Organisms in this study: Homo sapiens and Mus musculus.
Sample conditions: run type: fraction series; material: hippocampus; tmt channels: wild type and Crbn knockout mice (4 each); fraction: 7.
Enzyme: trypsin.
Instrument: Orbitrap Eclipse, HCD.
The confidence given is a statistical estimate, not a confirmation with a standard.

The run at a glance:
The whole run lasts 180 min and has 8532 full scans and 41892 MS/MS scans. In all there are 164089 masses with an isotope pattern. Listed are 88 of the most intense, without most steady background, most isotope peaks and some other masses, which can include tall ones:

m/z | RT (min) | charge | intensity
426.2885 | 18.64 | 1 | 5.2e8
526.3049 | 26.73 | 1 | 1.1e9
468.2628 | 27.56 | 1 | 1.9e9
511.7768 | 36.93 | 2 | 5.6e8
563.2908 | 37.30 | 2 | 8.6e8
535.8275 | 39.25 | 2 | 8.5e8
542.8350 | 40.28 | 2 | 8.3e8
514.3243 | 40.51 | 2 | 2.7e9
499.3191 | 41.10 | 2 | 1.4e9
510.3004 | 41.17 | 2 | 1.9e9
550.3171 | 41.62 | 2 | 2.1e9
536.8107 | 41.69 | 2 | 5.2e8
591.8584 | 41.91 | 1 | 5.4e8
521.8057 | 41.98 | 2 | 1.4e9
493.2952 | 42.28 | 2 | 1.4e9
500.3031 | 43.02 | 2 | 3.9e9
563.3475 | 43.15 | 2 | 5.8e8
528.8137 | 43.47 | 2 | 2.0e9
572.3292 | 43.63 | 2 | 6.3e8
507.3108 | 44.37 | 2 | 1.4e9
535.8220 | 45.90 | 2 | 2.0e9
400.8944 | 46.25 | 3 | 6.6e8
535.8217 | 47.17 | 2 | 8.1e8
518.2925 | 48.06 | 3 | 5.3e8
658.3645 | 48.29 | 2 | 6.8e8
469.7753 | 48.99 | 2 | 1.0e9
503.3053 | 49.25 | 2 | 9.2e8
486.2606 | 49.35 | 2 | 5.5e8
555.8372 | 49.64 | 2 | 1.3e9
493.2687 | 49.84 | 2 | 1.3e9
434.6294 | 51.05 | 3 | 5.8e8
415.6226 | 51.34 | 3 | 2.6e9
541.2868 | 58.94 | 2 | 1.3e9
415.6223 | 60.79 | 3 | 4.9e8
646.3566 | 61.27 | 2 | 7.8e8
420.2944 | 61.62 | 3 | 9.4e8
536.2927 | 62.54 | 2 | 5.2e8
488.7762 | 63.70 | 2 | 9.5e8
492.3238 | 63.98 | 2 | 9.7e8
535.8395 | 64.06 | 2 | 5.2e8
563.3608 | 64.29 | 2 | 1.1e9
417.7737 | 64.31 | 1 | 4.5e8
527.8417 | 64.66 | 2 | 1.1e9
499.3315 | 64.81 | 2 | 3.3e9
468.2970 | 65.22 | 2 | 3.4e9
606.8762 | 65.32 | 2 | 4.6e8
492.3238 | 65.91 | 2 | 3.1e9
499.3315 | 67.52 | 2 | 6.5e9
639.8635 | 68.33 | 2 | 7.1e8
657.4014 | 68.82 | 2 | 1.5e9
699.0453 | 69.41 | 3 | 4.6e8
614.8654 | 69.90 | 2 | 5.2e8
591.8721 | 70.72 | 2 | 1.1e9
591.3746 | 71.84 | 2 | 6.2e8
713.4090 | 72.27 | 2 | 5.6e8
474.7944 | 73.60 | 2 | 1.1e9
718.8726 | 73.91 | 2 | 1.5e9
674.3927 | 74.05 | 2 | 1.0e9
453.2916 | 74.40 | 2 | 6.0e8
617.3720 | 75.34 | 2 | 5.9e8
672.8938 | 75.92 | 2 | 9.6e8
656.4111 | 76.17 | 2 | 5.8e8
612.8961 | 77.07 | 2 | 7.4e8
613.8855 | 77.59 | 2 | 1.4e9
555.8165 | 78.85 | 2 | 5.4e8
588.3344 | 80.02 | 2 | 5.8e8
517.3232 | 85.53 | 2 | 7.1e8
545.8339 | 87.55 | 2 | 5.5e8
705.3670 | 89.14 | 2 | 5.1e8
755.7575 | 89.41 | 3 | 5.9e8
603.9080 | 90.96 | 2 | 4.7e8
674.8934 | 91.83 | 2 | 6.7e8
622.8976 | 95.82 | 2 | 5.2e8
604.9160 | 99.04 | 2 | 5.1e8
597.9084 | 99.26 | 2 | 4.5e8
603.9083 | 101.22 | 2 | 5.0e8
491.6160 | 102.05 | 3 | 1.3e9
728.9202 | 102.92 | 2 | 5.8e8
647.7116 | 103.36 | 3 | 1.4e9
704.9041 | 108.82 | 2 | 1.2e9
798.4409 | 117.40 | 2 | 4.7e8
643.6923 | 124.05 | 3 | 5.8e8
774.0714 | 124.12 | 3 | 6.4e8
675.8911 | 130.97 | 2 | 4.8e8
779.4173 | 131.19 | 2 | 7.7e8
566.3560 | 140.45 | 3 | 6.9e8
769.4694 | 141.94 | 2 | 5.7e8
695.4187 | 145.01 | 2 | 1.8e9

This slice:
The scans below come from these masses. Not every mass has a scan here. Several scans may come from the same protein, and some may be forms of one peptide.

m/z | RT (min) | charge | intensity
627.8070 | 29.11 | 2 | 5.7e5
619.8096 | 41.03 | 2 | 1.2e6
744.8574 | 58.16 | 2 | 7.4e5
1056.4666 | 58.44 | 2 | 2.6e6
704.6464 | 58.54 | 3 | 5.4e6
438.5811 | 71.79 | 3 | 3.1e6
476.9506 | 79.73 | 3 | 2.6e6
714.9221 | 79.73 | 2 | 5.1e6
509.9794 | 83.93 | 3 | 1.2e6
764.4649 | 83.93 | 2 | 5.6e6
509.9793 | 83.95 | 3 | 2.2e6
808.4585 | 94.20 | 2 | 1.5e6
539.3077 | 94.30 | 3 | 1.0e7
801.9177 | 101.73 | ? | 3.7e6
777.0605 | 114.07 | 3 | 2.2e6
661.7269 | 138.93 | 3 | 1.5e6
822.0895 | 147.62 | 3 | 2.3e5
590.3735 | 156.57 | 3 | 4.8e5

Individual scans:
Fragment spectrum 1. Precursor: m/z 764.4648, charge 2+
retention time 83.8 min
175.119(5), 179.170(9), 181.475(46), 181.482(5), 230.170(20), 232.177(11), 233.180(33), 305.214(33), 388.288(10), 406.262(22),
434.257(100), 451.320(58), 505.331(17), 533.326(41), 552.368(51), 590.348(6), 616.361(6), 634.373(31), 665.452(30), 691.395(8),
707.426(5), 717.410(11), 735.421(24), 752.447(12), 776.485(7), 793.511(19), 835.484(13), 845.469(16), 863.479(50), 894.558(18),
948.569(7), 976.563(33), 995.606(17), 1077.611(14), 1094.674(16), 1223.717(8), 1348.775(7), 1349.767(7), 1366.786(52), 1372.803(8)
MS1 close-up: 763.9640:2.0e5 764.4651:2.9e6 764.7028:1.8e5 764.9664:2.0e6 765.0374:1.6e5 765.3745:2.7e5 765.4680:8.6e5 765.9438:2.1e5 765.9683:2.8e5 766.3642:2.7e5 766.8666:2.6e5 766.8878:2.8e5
Annotation:
m/z 451.320: y1 +K[TMTpro]
m/z 552.368: y2 +T
m/z 665.452: y3 +L
m/z 793.511: y4 +Q
m/z 894.558: y5 +T
m/z 995.606: y6 +T
m/z 1094.674: y7 +V
m/z 434.257: b1 +[TMTpro]-E
m/z 533.326: b2 +V
m/z 634.373: b3 +T
m/z 735.421: b4 +T
m/z 863.479: b5 +Q
m/z 976.563: b6 +L
m/z 1077.611: b7 +T
m/z 776.485: y4-17
m/z 616.361: b3-18
m/z 717.410: b4-18
m/z 845.469: b5-18
m/z 406.262: a1
m/z 505.331: a2
m/z 707.426: a4
m/z 835.484: a5
m/z 948.569: a6
m/z 305.214: intact tag
Candidate: [TMTpro]-EVTTQLTK[TMTpro]
Est. probability: 99%
From: Protein tweety homolog 2 (Ttyh2, Q3TH73)

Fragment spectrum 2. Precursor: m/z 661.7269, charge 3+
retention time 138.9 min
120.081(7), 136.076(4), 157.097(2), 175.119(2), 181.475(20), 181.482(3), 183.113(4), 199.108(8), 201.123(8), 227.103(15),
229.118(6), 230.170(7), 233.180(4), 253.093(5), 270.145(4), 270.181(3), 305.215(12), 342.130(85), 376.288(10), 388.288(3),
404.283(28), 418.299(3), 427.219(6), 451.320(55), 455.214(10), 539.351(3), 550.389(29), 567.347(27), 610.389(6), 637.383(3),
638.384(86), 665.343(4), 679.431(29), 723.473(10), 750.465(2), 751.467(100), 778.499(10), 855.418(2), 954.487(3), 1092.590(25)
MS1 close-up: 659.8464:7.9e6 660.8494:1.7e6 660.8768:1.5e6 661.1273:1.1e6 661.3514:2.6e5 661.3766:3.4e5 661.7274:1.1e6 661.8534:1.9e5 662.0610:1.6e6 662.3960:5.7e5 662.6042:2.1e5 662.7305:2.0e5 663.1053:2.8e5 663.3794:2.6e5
Annotation:
m/z 451.320: y1 +K[TMTpro]
m/z 550.389: y2 +V
m/z 679.431: y3 +E
m/z 778.499: y4 +V
m/z 404.283: b1 +[TMTpro]-V
m/z 567.347: b2 +Y
m/z 638.384: b3 +A
m/z 751.467: b4 +L
m/z 1092.590: b7 +PED
m/z 376.288: a1
m/z 539.351: a2
m/z 610.389: a3
m/z 723.473: a4
m/z 199.108: int PE-28
m/z 201.123: int DL-28
m/z 227.103: int PE
m/z 229.118: int DL
m/z 342.130: int PED
m/z 455.214: int LPED
m/z 136.076: imm. Y
m/z 305.215: intact tag
Candidate: [TMTpro]-VYALPEDLVEVK[TMTpro]
Est. probability: 99%
From: Plastin-3 (Pls3, Q99K51)

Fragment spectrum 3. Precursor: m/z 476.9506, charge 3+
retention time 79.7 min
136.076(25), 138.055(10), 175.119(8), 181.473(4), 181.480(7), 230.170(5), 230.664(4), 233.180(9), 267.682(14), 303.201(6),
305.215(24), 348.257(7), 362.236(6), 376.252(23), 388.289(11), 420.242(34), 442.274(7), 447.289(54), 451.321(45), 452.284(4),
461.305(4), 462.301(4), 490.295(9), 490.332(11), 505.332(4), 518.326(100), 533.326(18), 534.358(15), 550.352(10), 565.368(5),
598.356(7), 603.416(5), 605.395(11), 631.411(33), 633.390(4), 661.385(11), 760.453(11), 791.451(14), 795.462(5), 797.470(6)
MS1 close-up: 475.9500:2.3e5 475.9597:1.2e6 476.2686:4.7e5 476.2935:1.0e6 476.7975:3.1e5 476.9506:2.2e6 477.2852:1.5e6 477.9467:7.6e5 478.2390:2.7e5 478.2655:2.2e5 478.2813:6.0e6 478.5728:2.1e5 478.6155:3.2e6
Annotation:
m/z 451.321: y1 +K[TMTpro]
m/z 598.356: y2 +M[Oxidation]
m/z 376.252: b1 +[TMTpro]-A
m/z 447.289: b2 +A
m/z 518.326: b3 +A
m/z 631.411: b4 +L
m/z 760.453: b5 +E
m/z 534.358: y2-64
m/z 605.395: y3-64
m/z 348.257: a1
m/z 490.332: a3
m/z 603.416: a4
m/z 305.215: intact tag
Candidate: [TMTpro]-AAALEAM[Oxidation]K[TMTpro]
Est. probability: 99%
From: Stress-induced-phosphoprotein 1 (Stip1, Q60864)

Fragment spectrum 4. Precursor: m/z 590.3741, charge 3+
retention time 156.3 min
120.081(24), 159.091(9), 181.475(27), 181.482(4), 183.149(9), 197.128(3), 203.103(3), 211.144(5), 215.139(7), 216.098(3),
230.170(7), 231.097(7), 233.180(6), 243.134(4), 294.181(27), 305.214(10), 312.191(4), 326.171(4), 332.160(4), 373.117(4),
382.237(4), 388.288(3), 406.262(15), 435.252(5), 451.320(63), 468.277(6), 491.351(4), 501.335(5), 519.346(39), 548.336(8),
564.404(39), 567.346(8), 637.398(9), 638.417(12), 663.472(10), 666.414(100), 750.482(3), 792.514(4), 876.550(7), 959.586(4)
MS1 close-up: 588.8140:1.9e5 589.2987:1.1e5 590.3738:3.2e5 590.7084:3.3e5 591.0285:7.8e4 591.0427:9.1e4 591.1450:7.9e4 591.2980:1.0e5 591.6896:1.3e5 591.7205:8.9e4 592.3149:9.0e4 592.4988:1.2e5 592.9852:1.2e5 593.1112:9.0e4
Annotation:
m/z 451.320: y1 +K[TMTpro]
m/z 564.404: y2 +I
m/z 663.472: y3 +V
m/z 792.514: y4 +E
m/z 406.262: b1 +[TMTpro]-T
m/z 519.346: b2 +L
m/z 666.414: b3 +F
m/z 876.550: b5 +PL
m/z 501.335: b2-18
m/z 959.586: b6-18
m/z 491.351: a2
m/z 638.417: a3
m/z 183.149: int PL-28
m/z 197.128: int LT-18
m/z 203.103: int TE-28
m/z 211.144: int PL
m/z 215.139: int LT
m/z 231.097: int TE
m/z 294.181: int PLT-18
m/z 312.191: int PLT
m/z 120.081: imm. F
m/z 305.214: intact tag
Candidate: [TMTpro]-TLFPLTEVIK[TMTpro]
Est. probability: 99%
From: X-ray repair cross-complementing protein 5 (Xrcc5, P27641)

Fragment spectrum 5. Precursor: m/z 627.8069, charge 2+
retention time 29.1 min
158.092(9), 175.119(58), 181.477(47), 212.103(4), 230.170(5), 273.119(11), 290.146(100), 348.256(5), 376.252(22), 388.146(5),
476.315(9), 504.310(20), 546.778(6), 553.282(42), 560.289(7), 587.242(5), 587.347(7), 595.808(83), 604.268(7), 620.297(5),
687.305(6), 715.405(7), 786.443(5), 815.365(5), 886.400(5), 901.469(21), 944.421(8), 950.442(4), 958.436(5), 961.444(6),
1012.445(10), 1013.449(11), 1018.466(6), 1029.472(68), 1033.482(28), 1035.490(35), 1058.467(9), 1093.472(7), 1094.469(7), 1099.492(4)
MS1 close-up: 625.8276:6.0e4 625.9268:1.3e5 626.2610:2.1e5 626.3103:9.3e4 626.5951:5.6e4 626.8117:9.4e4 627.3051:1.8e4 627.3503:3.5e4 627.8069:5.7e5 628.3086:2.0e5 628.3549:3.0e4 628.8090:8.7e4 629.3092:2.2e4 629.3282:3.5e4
Annotation:
m/z 175.119: y1 +R
m/z 290.146: y2 +D
m/z 604.268: y5 +QAD
m/z 376.252: b1 +[TMTpro]-A
m/z 504.310: b2 +Q
m/z 158.092: y1-17
m/z 273.119: y2-17
m/z 388.146: y3-17
m/z 587.242: y5-17
m/z 687.305: y6-64
m/z 815.365: y7-64
m/z 587.347: b3-64
m/z 715.405: b4-64
m/z 786.443: b5-64
m/z 901.469: b6-64
m/z 348.256: a1
m/z 476.315: a2
m/z 595.808: precursor-64(2+)
Candidate: [TMTpro]-AQM[Oxidation]QADDR
Est. probability: 99%
From: Ubiquitin conjugation factor E4 B (Ube4b, Q9ES00)

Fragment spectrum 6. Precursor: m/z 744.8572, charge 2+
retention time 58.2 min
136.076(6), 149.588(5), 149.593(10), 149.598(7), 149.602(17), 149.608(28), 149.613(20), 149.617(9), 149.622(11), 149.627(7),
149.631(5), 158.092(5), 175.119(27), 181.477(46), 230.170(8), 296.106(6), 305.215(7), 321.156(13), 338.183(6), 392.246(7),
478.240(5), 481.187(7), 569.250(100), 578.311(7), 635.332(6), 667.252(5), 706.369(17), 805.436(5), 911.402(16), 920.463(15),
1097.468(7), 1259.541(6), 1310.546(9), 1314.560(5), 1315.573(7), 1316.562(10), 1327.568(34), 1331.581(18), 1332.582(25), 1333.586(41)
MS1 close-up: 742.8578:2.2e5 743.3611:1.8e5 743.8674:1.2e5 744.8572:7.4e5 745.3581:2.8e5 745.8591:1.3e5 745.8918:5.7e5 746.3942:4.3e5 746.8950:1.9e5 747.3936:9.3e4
Annotation:
m/z 175.119: y1 +R
m/z 338.183: y2 +Y
m/z 569.250: y4 +AC[Carbamidomethyl]
m/z 911.402: y8
m/z 1097.468: y10 +GE
m/z 392.246: b1 +[TMTpro]-S
m/z 578.311: b3 +GE
m/z 635.332: b4 +G
m/z 706.369: b5 +A
m/z 805.436: b6 +V
m/z 920.463: b7 +D
m/z 158.092: y1-17
m/z 321.156: y2-17
m/z 481.187: y3-17
m/z 667.252: y5-17
m/z 136.076: imm. Y
m/z 305.215: intact tag
Candidate: [TMTpro]-SGEGAVDAC[Carbamidomethyl]YR
Est. probability: 99%
From: Kelch-like protein 26 (Klhl26, Q8BGY4)

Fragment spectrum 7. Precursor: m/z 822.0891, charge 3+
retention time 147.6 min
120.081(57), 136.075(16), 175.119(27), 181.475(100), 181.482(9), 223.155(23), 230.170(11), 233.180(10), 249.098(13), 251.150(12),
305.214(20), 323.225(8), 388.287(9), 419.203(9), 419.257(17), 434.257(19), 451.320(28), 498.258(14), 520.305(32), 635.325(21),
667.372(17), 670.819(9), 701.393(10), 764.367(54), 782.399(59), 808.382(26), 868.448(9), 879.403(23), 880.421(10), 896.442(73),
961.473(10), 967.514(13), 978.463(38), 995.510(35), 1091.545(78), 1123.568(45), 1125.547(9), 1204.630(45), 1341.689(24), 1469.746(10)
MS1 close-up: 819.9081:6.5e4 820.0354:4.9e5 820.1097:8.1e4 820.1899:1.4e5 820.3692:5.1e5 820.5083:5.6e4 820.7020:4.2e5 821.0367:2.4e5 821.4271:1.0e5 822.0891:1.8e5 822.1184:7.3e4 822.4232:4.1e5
Annotation:
m/z 175.119: y1 +R
m/z 635.325: y5
m/z 764.367: y6 +E
m/z 978.463: y8 +VD
m/z 1091.545: y9 +I
m/z 1204.630: y10 +I
m/z 1341.689: y11 +H
m/z 1469.746: y12 +Q
m/z 419.257: b1 +[TMTpro]-N
m/z 520.305: b2 +T
m/z 667.372: b3 +F
m/z 782.399: b4 +D
m/z 896.442: b5 +N
m/z 995.510: b6 +V
m/z 1123.568: b7 +Q
m/z 419.203: y3-17
m/z 868.448: a5
m/z 967.514: a6
m/z 223.155: int HI-28
m/z 251.150: int HI
m/z 120.081: imm. F
m/z 305.214: intact tag
Candidate: [TMTpro]-NTFDNVQHIIVDEAQNFR
Est. probability: 99%
From: Schlafen family member 5 (Slfn5, Q8CBA2)

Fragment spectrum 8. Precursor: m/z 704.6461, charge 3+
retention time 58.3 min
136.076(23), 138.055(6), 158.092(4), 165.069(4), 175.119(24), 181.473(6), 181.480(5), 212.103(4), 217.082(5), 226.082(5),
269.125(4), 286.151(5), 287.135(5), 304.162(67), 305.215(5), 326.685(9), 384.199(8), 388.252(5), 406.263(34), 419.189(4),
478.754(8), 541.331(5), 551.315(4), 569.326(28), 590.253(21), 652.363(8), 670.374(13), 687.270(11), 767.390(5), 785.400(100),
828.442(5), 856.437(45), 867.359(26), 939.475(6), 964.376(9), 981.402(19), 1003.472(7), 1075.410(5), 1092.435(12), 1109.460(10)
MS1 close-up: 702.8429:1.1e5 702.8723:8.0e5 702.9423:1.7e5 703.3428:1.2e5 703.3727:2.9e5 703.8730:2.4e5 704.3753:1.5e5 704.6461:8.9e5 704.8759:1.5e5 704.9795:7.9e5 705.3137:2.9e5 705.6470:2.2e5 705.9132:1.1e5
Annotation:
m/z 175.119: y1 +R
m/z 304.162: y2 +E
m/z 419.189: y3 +D
m/z 590.253: y5 +GN
m/z 867.359: y7 +YN
m/z 981.402: y8 +N
m/z 1109.460: y9 +Q
m/z 406.263: b1 +[TMTpro]-T
m/z 569.326: b2 +Y
m/z 670.374: b3 +T
m/z 785.400: b4 +D
m/z 856.437: b5 +A
m/z 1003.472: b6 +M[Oxidation]
m/z 158.092: y1-17
m/z 286.151: y2-18
m/z 287.135: y2-17
m/z 687.270: y6-17
m/z 964.376: y8-17
m/z 1092.435: y9-17
m/z 551.315: b2-18
m/z 652.363: b3-18
m/z 767.390: b4-18
m/z 939.475: b6-64
m/z 541.331: a2
m/z 828.442: a5
m/z 217.082: int TD
m/z 136.076: imm. Y
m/z 305.215: intact tag
Candidate: [TMTpro]-TYTDAM[Oxidation]QNYNGNDER
Est. probability: 99%
From: Tetraspanin-7 (Tspan7, Q62283)

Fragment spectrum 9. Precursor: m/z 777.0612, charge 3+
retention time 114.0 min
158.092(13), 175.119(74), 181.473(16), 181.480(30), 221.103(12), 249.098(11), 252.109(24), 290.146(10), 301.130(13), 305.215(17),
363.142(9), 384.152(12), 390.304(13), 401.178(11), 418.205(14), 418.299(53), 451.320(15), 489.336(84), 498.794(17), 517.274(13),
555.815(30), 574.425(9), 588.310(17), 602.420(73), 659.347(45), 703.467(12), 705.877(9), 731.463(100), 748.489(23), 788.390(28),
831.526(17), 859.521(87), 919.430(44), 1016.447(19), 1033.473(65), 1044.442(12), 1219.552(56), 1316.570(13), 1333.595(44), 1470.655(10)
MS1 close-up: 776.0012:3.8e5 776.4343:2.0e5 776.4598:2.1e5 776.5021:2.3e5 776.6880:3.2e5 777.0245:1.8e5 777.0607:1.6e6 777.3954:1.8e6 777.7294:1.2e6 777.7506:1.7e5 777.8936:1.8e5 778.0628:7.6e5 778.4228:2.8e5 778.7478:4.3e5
Annotation:
m/z 175.119: y1 +R
m/z 290.146: y2 +D
m/z 418.205: y3 +Q
m/z 517.274: y4 +V
m/z 588.310: y5 +A
m/z 659.347: y6 +A
m/z 788.390: y7 +E
m/z 919.430: y8 +M
m/z 1033.473: y9 +N
m/z 1219.552: y10 +W
m/z 1333.595: y11 +N
m/z 1470.655: y12 +H
m/z 418.299: b1 +[TMTpro]-L
m/z 489.336: b2 +A
m/z 602.420: b3 +L
m/z 731.463: b4 +E
m/z 859.521: b5 +Q
m/z 498.794: b6(2+) +H
m/z 555.815: b7(2+) +N
m/z 705.877: b9(2+) +WN
m/z 158.092: y1-17
m/z 401.178: y3-17
m/z 1016.447: y9-17
m/z 1316.570: y11-17
m/z 390.304: a1
m/z 574.425: a3
m/z 703.467: a4
m/z 831.526: a5
m/z 252.109: int HN
m/z 301.130: int NW
m/z 305.215: intact tag
Candidate: [TMTpro]-LALEQHNWNMEAAVQDR
Est. probability: 99%
From: FAS-associated factor 2 (Faf2, Q3TDN2)

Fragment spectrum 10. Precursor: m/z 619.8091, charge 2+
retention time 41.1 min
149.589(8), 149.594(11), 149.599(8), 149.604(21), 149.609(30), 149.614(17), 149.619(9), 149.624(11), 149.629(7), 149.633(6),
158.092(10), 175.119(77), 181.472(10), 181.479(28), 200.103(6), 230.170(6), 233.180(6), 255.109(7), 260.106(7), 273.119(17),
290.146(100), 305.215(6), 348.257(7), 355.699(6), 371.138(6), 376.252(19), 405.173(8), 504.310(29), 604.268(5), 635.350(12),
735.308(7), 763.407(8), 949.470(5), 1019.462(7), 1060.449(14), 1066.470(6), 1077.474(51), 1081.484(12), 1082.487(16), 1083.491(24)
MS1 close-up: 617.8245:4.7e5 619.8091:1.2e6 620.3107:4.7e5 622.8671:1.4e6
Against scan 5, this peptide measures about 16.00 Da lighter. Shared peaks include scan 5's b1, b2, y1, y2 and y5.
Annotation:
m/z 175.119: y1 +R
m/z 290.146: y2 +D
m/z 405.173: y3 +D
m/z 604.268: y5 +QA
m/z 735.308: y6 +M
m/z 376.252: b1 +[TMTpro]-A
m/z 504.310: b2 +Q
m/z 635.350: b3 +M
m/z 763.407: b4 +Q
m/z 949.470: b6 +AD
m/z 158.092: y1-17
m/z 273.119: y2-17
m/z 348.257: a1
m/z 200.103: int QA
m/z 260.106: int QM
m/z 305.215: intact tag
Candidate: [TMTpro]-AQMQADDR
Est. probability: 99%
From: Ubiquitin conjugation factor E4 B (Ube4b, Q9ES00)

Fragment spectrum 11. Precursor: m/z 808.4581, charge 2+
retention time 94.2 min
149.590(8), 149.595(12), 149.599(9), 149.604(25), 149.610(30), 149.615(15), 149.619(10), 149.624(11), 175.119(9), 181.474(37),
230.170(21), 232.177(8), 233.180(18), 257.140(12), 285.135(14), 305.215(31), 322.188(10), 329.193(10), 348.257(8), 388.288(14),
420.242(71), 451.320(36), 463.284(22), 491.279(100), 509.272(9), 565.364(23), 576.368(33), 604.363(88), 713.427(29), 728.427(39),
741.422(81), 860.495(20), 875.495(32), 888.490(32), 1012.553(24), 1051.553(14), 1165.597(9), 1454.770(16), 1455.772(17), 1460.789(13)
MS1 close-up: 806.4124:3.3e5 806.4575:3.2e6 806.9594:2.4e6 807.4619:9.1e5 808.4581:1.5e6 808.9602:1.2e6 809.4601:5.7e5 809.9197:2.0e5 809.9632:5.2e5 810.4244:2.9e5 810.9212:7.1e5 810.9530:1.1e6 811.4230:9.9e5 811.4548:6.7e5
Annotation:
m/z 451.320: y1 +K[TMTpro]
m/z 565.364: y2 +N
m/z 728.427: y3 +Y
m/z 875.495: y4 +F
m/z 1012.553: y5 +H
m/z 420.242: b1 +[TMTpro]-D
m/z 491.279: b2 +A
m/z 604.363: b3 +I
m/z 741.422: b4 +H
m/z 888.490: b5 +F
m/z 1051.553: b6 +Y
m/z 1165.597: b7 +N
m/z 463.284: a2
m/z 576.368: a3
m/z 713.427: a4
m/z 860.495: a5
m/z 257.140: int HF-28
m/z 285.135: int HF
m/z 322.188: int AIH
m/z 305.215: intact tag
Candidate: [TMTpro]-DAIHFYNK[TMTpro]
Est. probability: 99%
From: Stress-induced-phosphoprotein 1 (Stip1, Q60864)

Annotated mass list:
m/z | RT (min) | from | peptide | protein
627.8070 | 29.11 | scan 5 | [TMTpro]-AQM[Oxidation]QADDR | Ube4b
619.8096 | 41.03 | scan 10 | [TMTpro]-AQMQADDR | Ube4b
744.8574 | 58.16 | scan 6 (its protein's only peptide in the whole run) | [TMTpro]-SGEGAVDAC[Carbamidomethyl]YR | Klhl26 (rests on one peptide)
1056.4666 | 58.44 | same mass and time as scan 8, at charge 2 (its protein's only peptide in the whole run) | [TMTpro]-TYTDAM[Oxidation]QNYNGNDER | Tspan7 (rests on one peptide)
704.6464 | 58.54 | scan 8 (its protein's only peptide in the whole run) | [TMTpro]-TYTDAM[Oxidation]QNYNGNDER | Tspan7 (rests on one peptide)
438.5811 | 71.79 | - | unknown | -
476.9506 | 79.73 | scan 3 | [TMTpro]-AAALEAM[Oxidation]K[TMTpro] | Stip1
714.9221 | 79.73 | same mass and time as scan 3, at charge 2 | [TMTpro]-AAALEAM[Oxidation]K[TMTpro] | Stip1
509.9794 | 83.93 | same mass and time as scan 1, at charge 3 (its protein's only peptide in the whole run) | [TMTpro]-EVTTQLTK[TMTpro] | Ttyh2 (rests on one peptide)
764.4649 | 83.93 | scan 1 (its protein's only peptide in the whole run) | [TMTpro]-EVTTQLTK[TMTpro] | Ttyh2 (rests on one peptide)
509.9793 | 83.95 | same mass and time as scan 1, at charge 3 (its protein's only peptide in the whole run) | [TMTpro]-EVTTQLTK[TMTpro] | Ttyh2 (rests on one peptide)
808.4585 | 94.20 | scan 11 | [TMTpro]-DAIHFYNK[TMTpro] | Stip1
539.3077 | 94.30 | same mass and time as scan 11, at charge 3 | [TMTpro]-DAIHFYNK[TMTpro] | Stip1
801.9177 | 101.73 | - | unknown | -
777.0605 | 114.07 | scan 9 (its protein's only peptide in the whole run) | [TMTpro]-LALEQHNWNMEAAVQDR | Faf2 (rests on one peptide)
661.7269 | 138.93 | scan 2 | [TMTpro]-VYALPEDLVEVK[TMTpro] | Pls3
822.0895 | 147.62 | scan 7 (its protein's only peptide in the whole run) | [TMTpro]-NTFDNVQHIIVDEAQNFR | Slfn5 (rests on one peptide)
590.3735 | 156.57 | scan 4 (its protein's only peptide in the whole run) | [TMTpro]-TLFPLTEVIK[TMTpro] | Xrcc5 (rests on one peptide)

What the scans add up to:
- Scans 3 and 11: 2 peptides of Stress-induced-phosphoprotein 1 (Stip1, Q60864). These scans cover residues 318-325 and 435-442 of its 543 residues.